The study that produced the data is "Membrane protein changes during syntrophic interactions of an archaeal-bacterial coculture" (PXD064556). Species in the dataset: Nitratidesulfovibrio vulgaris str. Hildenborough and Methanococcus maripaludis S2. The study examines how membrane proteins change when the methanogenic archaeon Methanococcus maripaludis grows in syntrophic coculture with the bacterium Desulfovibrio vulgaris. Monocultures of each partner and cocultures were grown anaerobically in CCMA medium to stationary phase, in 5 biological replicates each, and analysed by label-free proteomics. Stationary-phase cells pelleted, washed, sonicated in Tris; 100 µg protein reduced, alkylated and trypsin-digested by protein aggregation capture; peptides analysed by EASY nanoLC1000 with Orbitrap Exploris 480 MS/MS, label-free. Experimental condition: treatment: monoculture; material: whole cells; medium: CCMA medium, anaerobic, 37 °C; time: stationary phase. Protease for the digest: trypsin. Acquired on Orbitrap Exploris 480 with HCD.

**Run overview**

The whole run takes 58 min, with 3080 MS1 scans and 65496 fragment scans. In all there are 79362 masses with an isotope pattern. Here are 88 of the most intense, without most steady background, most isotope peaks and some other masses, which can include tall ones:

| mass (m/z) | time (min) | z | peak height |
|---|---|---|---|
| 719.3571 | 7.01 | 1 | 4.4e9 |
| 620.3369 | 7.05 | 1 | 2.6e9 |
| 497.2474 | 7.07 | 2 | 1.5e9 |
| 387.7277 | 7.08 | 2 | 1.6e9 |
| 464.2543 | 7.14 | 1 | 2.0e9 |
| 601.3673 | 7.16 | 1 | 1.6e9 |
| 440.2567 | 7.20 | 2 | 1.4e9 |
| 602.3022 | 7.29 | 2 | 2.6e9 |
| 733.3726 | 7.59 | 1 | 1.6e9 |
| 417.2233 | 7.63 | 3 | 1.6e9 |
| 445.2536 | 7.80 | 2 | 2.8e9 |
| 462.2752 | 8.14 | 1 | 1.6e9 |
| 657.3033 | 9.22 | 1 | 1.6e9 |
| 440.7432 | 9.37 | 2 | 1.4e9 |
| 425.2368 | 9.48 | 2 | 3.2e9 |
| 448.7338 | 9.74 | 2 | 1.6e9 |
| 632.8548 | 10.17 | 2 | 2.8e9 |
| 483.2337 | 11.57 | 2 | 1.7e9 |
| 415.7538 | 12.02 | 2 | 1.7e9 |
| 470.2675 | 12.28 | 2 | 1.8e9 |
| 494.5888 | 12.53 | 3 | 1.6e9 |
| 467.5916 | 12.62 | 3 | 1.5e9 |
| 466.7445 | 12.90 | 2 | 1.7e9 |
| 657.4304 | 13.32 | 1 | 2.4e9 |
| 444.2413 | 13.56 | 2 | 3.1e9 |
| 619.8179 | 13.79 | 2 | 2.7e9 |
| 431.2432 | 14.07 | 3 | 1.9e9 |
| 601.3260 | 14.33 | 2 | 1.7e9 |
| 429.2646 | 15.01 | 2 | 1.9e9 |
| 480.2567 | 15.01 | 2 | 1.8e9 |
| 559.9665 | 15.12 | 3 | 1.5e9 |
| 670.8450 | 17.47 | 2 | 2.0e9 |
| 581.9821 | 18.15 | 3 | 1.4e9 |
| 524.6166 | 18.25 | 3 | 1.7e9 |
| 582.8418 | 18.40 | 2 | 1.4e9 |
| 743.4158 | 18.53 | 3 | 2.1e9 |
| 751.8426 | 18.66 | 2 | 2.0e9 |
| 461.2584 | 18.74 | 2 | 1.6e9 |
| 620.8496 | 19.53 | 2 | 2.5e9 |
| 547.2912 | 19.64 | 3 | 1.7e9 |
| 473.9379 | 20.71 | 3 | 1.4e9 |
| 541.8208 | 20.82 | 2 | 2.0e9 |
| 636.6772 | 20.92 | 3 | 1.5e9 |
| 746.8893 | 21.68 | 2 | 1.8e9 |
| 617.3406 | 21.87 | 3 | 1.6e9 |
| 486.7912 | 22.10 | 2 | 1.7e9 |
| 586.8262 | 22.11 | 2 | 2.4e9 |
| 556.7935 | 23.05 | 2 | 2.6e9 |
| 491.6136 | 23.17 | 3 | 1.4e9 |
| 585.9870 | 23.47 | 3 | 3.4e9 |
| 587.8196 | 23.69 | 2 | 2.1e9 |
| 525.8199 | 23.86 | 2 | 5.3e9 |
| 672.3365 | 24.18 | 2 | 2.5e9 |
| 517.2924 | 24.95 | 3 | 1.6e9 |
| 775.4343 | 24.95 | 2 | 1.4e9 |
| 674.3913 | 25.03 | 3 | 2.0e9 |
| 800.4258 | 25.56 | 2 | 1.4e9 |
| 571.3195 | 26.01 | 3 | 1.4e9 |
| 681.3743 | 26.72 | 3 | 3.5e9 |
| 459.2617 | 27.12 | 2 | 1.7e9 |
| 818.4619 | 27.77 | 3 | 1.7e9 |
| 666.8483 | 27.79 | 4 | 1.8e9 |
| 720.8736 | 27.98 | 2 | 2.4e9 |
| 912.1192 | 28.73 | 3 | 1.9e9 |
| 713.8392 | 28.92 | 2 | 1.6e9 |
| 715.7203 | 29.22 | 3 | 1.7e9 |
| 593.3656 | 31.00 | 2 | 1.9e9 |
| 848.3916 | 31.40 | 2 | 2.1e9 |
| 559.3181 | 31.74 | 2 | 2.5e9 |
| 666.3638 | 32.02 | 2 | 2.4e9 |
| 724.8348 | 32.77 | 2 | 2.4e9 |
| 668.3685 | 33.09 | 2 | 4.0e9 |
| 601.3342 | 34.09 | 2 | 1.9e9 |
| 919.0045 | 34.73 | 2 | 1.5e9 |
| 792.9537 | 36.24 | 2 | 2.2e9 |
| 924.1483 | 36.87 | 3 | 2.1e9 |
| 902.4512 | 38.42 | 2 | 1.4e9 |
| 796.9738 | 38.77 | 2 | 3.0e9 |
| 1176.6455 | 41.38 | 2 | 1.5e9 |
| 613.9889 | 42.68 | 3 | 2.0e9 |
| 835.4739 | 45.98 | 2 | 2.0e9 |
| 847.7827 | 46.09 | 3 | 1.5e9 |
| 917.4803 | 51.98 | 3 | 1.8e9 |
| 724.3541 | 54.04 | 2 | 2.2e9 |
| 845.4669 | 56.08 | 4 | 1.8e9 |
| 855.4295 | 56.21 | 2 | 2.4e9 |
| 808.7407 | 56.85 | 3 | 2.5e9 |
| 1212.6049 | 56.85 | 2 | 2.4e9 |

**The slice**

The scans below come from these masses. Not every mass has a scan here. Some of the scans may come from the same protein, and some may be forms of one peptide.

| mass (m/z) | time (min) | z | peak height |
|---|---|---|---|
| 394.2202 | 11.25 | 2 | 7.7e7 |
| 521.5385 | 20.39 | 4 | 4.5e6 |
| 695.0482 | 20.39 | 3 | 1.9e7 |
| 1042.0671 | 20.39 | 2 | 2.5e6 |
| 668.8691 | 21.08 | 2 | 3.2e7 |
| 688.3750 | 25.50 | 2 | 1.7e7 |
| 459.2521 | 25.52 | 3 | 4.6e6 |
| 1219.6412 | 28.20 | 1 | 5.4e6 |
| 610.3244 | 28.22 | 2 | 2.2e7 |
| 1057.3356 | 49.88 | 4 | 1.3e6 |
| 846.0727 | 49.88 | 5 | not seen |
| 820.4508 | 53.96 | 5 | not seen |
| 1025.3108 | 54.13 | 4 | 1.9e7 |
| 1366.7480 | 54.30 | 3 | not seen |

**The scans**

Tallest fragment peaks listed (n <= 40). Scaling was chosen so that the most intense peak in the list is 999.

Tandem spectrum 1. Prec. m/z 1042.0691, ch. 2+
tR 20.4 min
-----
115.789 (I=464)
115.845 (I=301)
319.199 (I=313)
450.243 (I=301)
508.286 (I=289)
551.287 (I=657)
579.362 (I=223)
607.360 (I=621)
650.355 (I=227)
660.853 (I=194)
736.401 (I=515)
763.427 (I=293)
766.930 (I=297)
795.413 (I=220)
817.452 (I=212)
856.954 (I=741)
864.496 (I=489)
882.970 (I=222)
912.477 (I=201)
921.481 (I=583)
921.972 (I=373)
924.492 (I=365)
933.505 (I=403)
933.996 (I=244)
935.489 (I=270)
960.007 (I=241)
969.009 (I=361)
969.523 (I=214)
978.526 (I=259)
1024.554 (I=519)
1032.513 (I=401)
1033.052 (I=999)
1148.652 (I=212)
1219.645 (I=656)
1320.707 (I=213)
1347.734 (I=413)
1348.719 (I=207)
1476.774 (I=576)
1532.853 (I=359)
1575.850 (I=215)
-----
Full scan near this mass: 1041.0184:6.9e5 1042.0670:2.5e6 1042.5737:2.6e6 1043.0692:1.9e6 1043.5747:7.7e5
Candidates:
* LKEHVEKGNLGDIVTMTAK 0.99
From: UDP-N-acetylglucosamine 3-dehydrogenase (MMP0352, Q6M0B9)
Assigned peaks:
| m/z | ion |
|---|---|
| 319.199 | y3 |
| 450.243 | y4 |
| 508.286 | b4 |
| 551.287 | y5 |
| 579.362 | a5 |
| 607.360 | b5 |
| 650.355 | y6 |
| 660.853 | b12++ |
| 736.401 | b6 |
| 763.427 | y7 |
| 766.930 | b14++ |
| 817.452 | b15++ |
| 856.954 | y16++ |
| 864.496 | b7 |
| 882.970 | b16++ |
| 912.477 | y17-H2O++ |
| 921.481 | y17++ |
| 924.492 | b17-H2O++ |
| 933.505 | b17++ |
| 935.489 | y9 |
| 960.007 | b18-H2O++ |
| 969.009 | b18++ |
| 1033.052 | precursor-H2O++ |
| 1148.652 | b10 |
| 1219.645 | y12 |
| 1320.707 | b12 |
| 1347.734 | y13 |
| 1476.774 | y14 |
| 1532.853 | b14 |
| 1575.850 | y15 |

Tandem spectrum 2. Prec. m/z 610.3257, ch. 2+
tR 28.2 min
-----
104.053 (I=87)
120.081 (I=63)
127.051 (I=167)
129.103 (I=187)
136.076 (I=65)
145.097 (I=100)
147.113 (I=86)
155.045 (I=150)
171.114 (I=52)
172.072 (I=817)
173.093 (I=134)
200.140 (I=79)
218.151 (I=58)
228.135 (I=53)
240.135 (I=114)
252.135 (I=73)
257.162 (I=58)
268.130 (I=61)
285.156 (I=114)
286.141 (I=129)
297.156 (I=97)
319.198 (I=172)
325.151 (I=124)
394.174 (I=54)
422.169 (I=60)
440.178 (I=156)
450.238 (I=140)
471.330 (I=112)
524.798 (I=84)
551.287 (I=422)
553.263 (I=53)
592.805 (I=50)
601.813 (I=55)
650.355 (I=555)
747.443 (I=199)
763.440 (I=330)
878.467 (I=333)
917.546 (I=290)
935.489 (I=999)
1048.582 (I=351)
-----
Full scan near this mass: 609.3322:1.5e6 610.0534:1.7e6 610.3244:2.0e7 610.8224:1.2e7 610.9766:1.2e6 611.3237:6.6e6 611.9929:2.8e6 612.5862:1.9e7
Compared with scan 1, this peptide measures about 863.49 Da lighter. The peaks in common include scan 1's y3, y4, y5, y6, y7 and y9.
Candidates:
* GNLGDIVTMTAK 0.99
From: UDP-N-acetylglucosamine 3-dehydrogenase (MMP0352, Q6M0B9)
Assigned peaks:
| m/z | ion |
|---|---|
| 104.053 | imm(M) |
| 129.103 | y1-H2O |
| 145.097 | TA-CO internal |
| 147.113 | y1 |
| 155.045 | b2-NH3 |
| 171.114 | LG internal |
| 172.072 | b2 |
| 173.093 | TA internal |
| 200.140 | y2-H2O |
| 218.151 | y2 |
| 228.135 | NL internal |
| 257.162 | a3 |
| 268.130 | b3-NH3 |
| 285.156 | b3 |
| 286.141 | LGD internal |
| 319.198 | y3 |
| 325.151 | b4-NH3 |
| 440.178 | b5-NH3 |
| 450.238 | y4 |
| 551.287 | y5 |
| 553.263 | b6-NH3 |
| 601.813 | precursor-NH3++ |
| 650.355 | y6 |
| 763.440 | y7 |
| 878.467 | y8 |
| 935.489 | y9 |
| 1048.582 | y10 |

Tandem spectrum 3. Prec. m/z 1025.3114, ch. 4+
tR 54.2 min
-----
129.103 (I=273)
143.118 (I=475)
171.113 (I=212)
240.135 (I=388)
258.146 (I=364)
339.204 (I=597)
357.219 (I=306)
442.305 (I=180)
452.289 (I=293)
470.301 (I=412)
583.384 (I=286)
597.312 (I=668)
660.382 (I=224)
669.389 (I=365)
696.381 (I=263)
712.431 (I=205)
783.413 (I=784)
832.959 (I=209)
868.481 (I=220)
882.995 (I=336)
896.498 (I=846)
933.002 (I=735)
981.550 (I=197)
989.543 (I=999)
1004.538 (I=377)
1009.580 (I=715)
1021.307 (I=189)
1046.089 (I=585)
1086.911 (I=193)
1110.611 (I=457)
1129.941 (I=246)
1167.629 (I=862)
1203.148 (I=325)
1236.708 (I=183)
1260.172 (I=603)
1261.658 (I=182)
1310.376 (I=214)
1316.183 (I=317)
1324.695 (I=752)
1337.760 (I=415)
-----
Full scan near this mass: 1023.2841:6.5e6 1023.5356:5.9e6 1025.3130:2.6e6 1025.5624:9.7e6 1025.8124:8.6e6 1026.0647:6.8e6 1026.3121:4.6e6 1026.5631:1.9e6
Candidates:
* GISVLIEKPIADTIENANEIIAEAEKNNVILSVGHVER 0.99
From: UDP-N-acetylglucosamine 3-dehydrogenase (MMP0352, Q6M0B9)
Assigned peaks:
| m/z | ion |
|---|---|
| 143.118 | a2 |
| 171.113 | b2 |
| 240.135 | b3-H2O |
| 258.146 | b3 |
| 339.204 | b4-H2O |
| 357.219 | b4 |
| 442.305 | a5 |
| 452.289 | b5-H2O |
| 470.301 | b5 |
| 583.384 | b6 |
| 597.312 | y5 |
| 660.382 | b13-H2O++ |
| 669.389 | b13++ |
| 696.381 | y6 |
| 712.431 | b7 |
| 783.413 | y7 |
| 832.959 | y15++ |
| 882.995 | b17++ |
| 896.498 | y8 |
| 933.002 | y17++ |
| 989.543 | y18++ |
| 1004.538 | b19++ |
| 1009.580 | y9 |
| 1046.089 | y19++ |
| 1086.911 | y30+++ |
| 1110.611 | y20++ |
| 1167.629 | y21++ |
| 1203.148 | y22++ |
| 1260.172 | y23++ |
| 1316.183 | y24-NH3++ |
| 1324.695 | y24++ |
| 1337.760 | b13 |

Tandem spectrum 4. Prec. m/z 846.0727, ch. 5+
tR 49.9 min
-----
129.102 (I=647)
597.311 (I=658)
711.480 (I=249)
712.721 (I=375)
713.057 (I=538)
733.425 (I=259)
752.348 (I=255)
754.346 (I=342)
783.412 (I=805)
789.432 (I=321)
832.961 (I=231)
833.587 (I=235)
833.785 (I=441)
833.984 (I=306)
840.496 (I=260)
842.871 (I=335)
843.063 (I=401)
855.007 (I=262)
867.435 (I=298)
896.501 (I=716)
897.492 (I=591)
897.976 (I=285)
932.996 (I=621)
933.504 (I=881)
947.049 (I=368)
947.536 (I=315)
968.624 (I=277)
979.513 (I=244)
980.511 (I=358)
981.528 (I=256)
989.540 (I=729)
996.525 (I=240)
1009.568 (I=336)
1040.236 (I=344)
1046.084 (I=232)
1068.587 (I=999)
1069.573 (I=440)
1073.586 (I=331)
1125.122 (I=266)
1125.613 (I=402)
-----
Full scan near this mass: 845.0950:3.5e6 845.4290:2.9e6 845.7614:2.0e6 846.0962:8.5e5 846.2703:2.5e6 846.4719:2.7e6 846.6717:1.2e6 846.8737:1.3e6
Against scan 3, the neutral mass is about 128.11 Da heavier. The peaks in common include that scan's y5, y7, y8, y9, y15++, y17++, y18++ and y19++. Shifted by that mass, divided by the ion's charge: that scan's b6 to 711.480 (b7 here), b17++ to 947.049 (b18++ here), b19++ to 1068.587 (b20++ here).
Candidates:
* KGISVLIEKPIADTIENANEIIAEAEKNNVILSVGHVER 0.90
From: UDP-N-acetylglucosamine 3-dehydrogenase (MMP0352, Q6M0B9)
Assigned peaks:
| m/z | ion |
|---|---|
| 597.311 | y5 |
| 711.480 | b7 |
| 712.721 | b20+++ |
| 713.057 | b20+++ iso1 |
| 733.425 | b14++ |
| 783.412 | y7 |
| 832.961 | y15++ |
| 896.501 | y8 |
| 897.492 | y16++ |
| 932.996 | y17++ |
| 933.504 | y17++ iso1 |
| 947.049 | b18++ |
| 968.624 | b9 |
| 989.540 | y18++ |
| 1009.568 | y9 |
| 1040.236 | b29+++ |
| 1046.084 | y19++ |
| 1068.587 | b20++ |
| 1125.122 | b21++ |

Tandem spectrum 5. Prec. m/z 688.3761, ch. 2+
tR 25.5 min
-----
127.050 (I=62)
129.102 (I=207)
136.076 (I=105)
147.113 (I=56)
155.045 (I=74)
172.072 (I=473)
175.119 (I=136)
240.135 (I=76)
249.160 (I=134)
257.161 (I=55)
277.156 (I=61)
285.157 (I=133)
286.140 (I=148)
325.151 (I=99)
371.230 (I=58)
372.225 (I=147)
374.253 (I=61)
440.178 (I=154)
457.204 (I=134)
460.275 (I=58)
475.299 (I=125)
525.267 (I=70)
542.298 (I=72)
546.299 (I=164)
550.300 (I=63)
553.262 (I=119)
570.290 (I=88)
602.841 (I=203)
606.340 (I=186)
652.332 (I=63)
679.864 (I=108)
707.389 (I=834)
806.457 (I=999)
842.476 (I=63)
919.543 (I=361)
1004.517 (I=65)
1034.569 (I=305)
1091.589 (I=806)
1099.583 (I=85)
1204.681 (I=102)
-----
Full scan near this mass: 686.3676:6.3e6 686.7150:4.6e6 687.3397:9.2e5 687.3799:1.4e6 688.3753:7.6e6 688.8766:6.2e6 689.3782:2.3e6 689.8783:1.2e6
Relative to scan 2, this peptide measures about 156.10 Da heavier. The peaks in common include scan 2's b2 and b3. Moved by the same mass: scan 2's y2 to 374.253 (y3 here), y3 to 475.299 (y4 here), y4 to 606.340 (y5 here), y5 to 707.389 (y6 here), y6 to 806.457 (y7 here).
Candidates:
* GNLGDIVTMTAKR 0.99
From: UDP-N-acetylglucosamine 3-dehydrogenase (MMP0352, Q6M0B9)
Assigned peaks:
| m/z | ion |
|---|---|
| 155.045 | b2-NH3 |
| 172.072 | b2 |
| 175.119 | y1 |
| 257.161 | a3 |
| 285.157 | b3 |
| 286.140 | LGD internal |
| 325.151 | b4-NH3 |
| 374.253 | y3 |
| 440.178 | b5-NH3 |
| 457.204 | b5 |
| 460.275 | y8++ |
| 475.299 | y4 |
| 542.298 | a6 |
| 546.299 | y10++ |
| 553.262 | b6-NH3 |
| 570.290 | b6 |
| 602.841 | y11++ |
| 606.340 | y5 |
| 652.332 | b7-NH3 |
| 679.864 | precursor-NH3++ |
| 707.389 | y6 |
| 806.457 | y7 |
| 919.543 | y8 |
| 1034.569 | y9 |
| 1091.589 | y10 |
| 1204.681 | y11 |

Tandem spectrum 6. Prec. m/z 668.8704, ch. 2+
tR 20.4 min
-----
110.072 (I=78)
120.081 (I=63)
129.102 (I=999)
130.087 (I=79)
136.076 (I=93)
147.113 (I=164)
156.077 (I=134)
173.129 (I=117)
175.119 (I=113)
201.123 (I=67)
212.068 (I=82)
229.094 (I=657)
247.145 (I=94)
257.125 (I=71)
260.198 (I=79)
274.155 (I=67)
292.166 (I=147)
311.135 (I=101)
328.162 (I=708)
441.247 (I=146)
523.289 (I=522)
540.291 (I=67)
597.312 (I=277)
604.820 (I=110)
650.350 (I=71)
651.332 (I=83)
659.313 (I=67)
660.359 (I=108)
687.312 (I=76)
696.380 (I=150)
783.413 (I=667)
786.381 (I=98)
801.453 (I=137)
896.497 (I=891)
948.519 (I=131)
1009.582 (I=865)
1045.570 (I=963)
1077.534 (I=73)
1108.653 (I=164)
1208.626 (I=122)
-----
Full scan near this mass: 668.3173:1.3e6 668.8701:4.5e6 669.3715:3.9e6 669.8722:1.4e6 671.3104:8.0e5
Relative to scan 3, this peptide measures about 2761.49 Da lighter. Recurring here: that scan's y5, y6, y7, y8 and y9.
Candidates:
* NNVILSVGHVER 0.99
From: UDP-N-acetylglucosamine 3-dehydrogenase (MMP0352, Q6M0B9)
Assigned peaks:
| m/z | ion |
|---|---|
| 110.072 | imm(H) |
| 173.129 | LS-CO internal |
| 175.119 | y1 |
| 201.123 | LS internal |
| 212.068 | b2-NH3 |
| 229.094 | b2 |
| 311.135 | b3-NH3 |
| 328.162 | b3 |
| 441.247 | b4 |
| 540.291 | y4 |
| 597.312 | y5 |
| 660.359 | precursor-NH3++ |
| 696.380 | y6 |
| 783.413 | y7 |
| 896.497 | y8 |
| 1009.582 | y9 |
| 1108.653 | y10 |
Likely interfering peptide: KYPFEQGQVLK/2 at m/z 668.87, with y1 147.113, y2 260.198, b2 292.166, y7 801.453, y8 948.519, y9 1045.570, b9 1077.534, y10 1208.626

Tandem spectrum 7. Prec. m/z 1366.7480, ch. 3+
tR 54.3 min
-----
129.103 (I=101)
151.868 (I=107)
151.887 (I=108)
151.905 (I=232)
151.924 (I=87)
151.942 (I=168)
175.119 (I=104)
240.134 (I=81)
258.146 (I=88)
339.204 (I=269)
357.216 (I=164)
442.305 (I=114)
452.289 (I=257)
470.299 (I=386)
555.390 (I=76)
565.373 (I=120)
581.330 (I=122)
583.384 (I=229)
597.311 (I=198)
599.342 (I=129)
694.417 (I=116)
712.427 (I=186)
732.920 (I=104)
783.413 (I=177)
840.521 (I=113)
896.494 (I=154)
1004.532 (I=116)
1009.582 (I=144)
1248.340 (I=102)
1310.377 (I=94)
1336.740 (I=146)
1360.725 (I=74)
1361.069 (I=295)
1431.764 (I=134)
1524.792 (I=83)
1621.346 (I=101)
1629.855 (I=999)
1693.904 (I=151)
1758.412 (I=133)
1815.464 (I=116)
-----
The same neutral mass as scan 3, in a different charge state and at about the same time. The peaks in common include that scan's b5, b6, b7, b19++, y5, y7, y8 and y9.
Candidates:
* GISVLIEKPIADTIENANEIIAEAEKNNVILSVGHVER 0.90
From: UDP-N-acetylglucosamine 3-dehydrogenase (MMP0352, Q6M0B9)
Assigned peaks:
| m/z | ion |
|---|---|
| 175.119 | y1 |
| 240.134 | b3-H2O |
| 258.146 | b3 |
| 339.204 | b4-H2O |
| 357.216 | b4 |
| 442.305 | a5 |
| 452.289 | b5-H2O |
| 470.299 | b5 |
| 555.390 | a6 |
| 565.373 | b6-H2O |
| 583.384 | b6 |
| 597.311 | y5 |
| 694.417 | b7-H2O |
| 712.427 | b7 |
| 732.920 | y13++ |
| 783.413 | y7 |
| 840.521 | b8 |
| 896.494 | y8 |
| 1004.532 | b19++ |
| 1009.582 | y9 |
| 1336.740 | y12 |
| 1361.069 | precursor-NH3+++ |
| 1431.764 | y26++ |
| 1524.792 | y28++ |
| 1621.346 | y30-NH3++ |
| 1629.855 | y30++ |
| 1758.412 | y32++ |

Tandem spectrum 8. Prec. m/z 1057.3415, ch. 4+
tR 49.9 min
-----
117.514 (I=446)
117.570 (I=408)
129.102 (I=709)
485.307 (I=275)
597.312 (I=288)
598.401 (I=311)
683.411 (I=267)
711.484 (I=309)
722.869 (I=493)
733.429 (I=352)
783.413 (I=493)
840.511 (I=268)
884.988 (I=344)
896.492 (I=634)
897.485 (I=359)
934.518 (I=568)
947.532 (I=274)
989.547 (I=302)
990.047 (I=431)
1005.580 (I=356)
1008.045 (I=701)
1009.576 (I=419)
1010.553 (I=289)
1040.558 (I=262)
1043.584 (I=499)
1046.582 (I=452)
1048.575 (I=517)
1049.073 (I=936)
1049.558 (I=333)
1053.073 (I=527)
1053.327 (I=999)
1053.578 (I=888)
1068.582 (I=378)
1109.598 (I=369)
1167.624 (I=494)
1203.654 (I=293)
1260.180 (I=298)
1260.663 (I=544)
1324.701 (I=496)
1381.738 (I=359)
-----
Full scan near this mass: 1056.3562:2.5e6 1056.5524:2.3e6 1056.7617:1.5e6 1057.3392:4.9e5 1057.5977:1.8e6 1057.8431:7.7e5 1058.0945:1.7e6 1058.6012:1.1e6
The same neutral mass as scan 4, at another charge and at about the same time. Recurring here: scan 4's b14++, b20++, y5, y7, y8, y9, y16++ and y18++.
Candidates:
* KGISVLIEKPIADTIENANEIIAEAEKNNVILSVGHVER 0.90
From: UDP-N-acetylglucosamine 3-dehydrogenase (MMP0352, Q6M0B9)
Assigned peaks:
| m/z | ion |
|---|---|
| 485.307 | b5 |
| 597.312 | y5 |
| 598.401 | b6 |
| 711.484 | b7 |
| 733.429 | b14++ |
| 783.413 | y7 |
| 840.511 | b8 |
| 896.492 | y8 |
| 897.485 | y16++ |
| 989.547 | y18++ |
| 990.047 | y18++ iso1 |
| 1009.576 | y9 |
| 1053.073 | precursor-NH3++++ |
| 1053.327 | precursor-NH3++++ iso1 |
| 1053.578 | precursor-NH3++++ iso2 |
| 1068.582 | b20++ |
| 1167.624 | y21++ |
| 1260.180 | y23++ |
| 1324.701 | y24++ |
| 1381.738 | b26++ |

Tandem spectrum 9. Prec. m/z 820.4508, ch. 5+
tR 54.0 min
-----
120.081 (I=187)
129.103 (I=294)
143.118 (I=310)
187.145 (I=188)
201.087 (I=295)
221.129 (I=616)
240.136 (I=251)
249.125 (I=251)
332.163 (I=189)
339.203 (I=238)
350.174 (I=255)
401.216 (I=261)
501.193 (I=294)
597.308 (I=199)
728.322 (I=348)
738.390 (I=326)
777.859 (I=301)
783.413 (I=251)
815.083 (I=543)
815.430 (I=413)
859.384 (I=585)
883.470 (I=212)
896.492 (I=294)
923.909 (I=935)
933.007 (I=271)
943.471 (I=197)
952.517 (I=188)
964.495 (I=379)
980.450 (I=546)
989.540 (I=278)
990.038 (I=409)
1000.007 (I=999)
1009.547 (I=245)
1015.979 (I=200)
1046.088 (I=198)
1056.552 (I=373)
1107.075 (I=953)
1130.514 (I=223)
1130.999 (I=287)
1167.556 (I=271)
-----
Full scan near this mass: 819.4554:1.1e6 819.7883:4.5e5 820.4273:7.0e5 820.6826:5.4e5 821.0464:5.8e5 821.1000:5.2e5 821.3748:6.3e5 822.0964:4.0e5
Same neutral mass as scan 3, in a different charge state and at about the same time. Shared peaks include scan 3's y5, y7, y8, y17++, y18++ and y19++.
Candidates:
* GISVLIEKPIADTIENANEIIAEAEKNNVILSVGHVER 0.60
* another sequence or form 0.40
From: UDP-N-acetylglucosamine 3-dehydrogenase (MMP0352, Q6M0B9), if the peptide is right
Assigned peaks:
| m/z | ion |
|---|---|
| 143.118 | a2 |
| 240.136 | b3-H2O |
| 339.203 | b4-H2O |
| 597.308 | y5 |
| 783.413 | y7 |
| 883.470 | y24+++ |
| 896.492 | y8 |
| 933.007 | y17++ |
| 989.540 | y18++ |
| 990.038 | y18++ iso1 |
| 1046.088 | y19++ |

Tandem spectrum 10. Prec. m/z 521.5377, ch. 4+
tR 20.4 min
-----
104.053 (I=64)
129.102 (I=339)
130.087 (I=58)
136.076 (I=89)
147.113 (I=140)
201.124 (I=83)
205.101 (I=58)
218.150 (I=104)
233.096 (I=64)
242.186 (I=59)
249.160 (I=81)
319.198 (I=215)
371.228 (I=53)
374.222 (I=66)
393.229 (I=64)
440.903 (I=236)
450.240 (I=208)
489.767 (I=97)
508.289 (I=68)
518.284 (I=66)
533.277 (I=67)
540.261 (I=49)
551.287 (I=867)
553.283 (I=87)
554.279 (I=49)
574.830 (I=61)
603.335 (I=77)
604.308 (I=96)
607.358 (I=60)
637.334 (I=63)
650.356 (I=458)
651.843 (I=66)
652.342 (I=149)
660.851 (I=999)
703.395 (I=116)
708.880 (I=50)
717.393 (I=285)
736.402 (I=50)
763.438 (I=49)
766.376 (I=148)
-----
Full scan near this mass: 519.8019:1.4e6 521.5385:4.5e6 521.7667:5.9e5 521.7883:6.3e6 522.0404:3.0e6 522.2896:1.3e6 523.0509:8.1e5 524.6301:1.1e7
Same neutral mass as scan 1, at another charge and at about the same time. The peaks in common include that scan's b5, b6, b12++, y3, y4, y5, y6 and y7.
Candidates:
* LKEHVEKGNLGDIVTMTAK 0.99
From: UDP-N-acetylglucosamine 3-dehydrogenase (MMP0352, Q6M0B9)
Assigned peaks:
| m/z | ion |
|---|---|
| 104.053 | imm(M) |
| 129.102 | y1-H2O |
| 130.087 | y1-NH3 |
| 147.113 | y1 |
| 201.124 | y2-NH3 |
| 205.101 | TM-CO internal |
| 218.150 | y2 |
| 233.096 | TM internal |
| 242.186 | b2 |
| 319.198 | y3 |
| 371.228 | b3 |
| 440.903 | b12+++ |
| 450.240 | y4 |
| 508.289 | b4 |
| 518.284 | b9++ |
| 533.277 | y5-H2O |
| 551.287 | y5 |
| 574.830 | b10++ |
| 603.335 | b11++ |
| 607.358 | b5 |
| 650.356 | y6 |
| 651.843 | b12-H2O++ |
| 652.342 | b12-NH3++ |
| 660.851 | b12++ |
| 708.880 | b13-NH3++ |
| 717.393 | b13++ |
| 736.402 | b6 |
| 763.438 | y7 |

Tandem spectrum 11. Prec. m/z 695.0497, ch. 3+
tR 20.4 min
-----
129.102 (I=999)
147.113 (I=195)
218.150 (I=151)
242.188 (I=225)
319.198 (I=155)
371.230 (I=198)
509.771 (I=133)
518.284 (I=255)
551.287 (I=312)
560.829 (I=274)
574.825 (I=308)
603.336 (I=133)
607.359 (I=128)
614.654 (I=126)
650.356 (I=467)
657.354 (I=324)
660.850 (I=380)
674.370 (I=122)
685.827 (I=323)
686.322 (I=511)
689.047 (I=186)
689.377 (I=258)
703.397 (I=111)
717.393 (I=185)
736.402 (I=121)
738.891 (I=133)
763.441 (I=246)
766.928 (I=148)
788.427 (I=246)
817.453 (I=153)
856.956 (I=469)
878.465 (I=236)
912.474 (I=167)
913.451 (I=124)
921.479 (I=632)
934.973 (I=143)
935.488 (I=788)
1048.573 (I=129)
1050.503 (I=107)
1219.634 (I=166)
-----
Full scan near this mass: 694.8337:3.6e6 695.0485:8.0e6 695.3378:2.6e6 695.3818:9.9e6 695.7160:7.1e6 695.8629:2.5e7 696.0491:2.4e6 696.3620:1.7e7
Same neutral mass as scan 1, in a different charge state and at about the same time. The peaks in common include that scan's y3, y5, y6, y7, y9, y12, y16++ and y17++.
Candidates:
* LKEHVEKGNLGDIVTMTAK 0.99
From: UDP-N-acetylglucosamine 3-dehydrogenase (MMP0352, Q6M0B9)
Assigned peaks:
| m/z | ion |
|---|---|
| 129.102 | y1-H2O |
| 147.113 | y1 |
| 218.150 | y2 |
| 242.188 | b2 |
| 319.198 | y3 |
| 371.230 | b3 |
| 509.771 | b9-NH3++ |
| 518.284 | b9++ |
| 551.287 | y5 |
| 574.825 | b10++ |
| 603.336 | b11++ |
| 607.359 | b5 |
| 614.654 | y17+++ |
| 650.356 | y6 |
| 657.354 | y18+++ |
| 660.850 | b12++ |
| 674.370 | y13++ |
| 689.047 | precursor-H2O+++ |
| 689.377 | precursor-NH3+++ |
| 717.393 | b13++ |
| 736.402 | b6 |
| 738.891 | y14++ |
| 763.441 | y7 |
| 766.928 | b14++ |
| 788.427 | y15++ |
| 817.453 | b15++ |
| 856.956 | y16++ |
| 878.465 | y8 |
| 912.474 | y17-H2O++ |
| 921.479 | y17++ |
| 935.488 | y9 |
| 1048.573 | y10 |
| 1219.634 | y12 |

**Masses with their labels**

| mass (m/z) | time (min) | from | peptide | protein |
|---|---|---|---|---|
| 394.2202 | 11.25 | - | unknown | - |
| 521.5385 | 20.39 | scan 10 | LKEHVEKGNLGDIVTMTAK | MMP0352 |
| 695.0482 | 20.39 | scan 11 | LKEHVEKGNLGDIVTMTAK | MMP0352 |
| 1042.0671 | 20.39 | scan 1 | LKEHVEKGNLGDIVTMTAK | MMP0352 |
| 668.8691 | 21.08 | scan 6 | NNVILSVGHVER | MMP0352 |
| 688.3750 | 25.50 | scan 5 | GNLGDIVTMTAKR | MMP0352 |
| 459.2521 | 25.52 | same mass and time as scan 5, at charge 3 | GNLGDIVTMTAKR | MMP0352 |
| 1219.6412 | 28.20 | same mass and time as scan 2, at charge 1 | GNLGDIVTMTAK | MMP0352 |
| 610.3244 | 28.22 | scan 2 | GNLGDIVTMTAK | MMP0352 |
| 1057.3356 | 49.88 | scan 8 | KGISVLIEKPIADTIENANEIIAEAEKNNVILSVGHVER | MMP0352 |
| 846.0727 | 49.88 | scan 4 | KGISVLIEKPIADTIENANEIIAEAEKNNVILSVGHVER | MMP0352 |
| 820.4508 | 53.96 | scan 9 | GISVLIEKPIADTIENANEIIAEAEKNNVILSVGHVER (uncertain) | MMP0352, if the peptide is right |
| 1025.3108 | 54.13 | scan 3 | GISVLIEKPIADTIENANEIIAEAEKNNVILSVGHVER | MMP0352 |
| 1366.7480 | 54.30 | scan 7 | GISVLIEKPIADTIENANEIIAEAEKNNVILSVGHVER | MMP0352 |

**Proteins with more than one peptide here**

- Scans 1, 2, 3, 4, 5, 6, 7, 8, 10 and 11: 6 peptides of UDP-N-acetylglucosamine 3-dehydrogenase (MMP0352, Q6M0B9). These scans cover residues 87-125 and 133-152 of its 311 residues. Scan 9 may belong here too.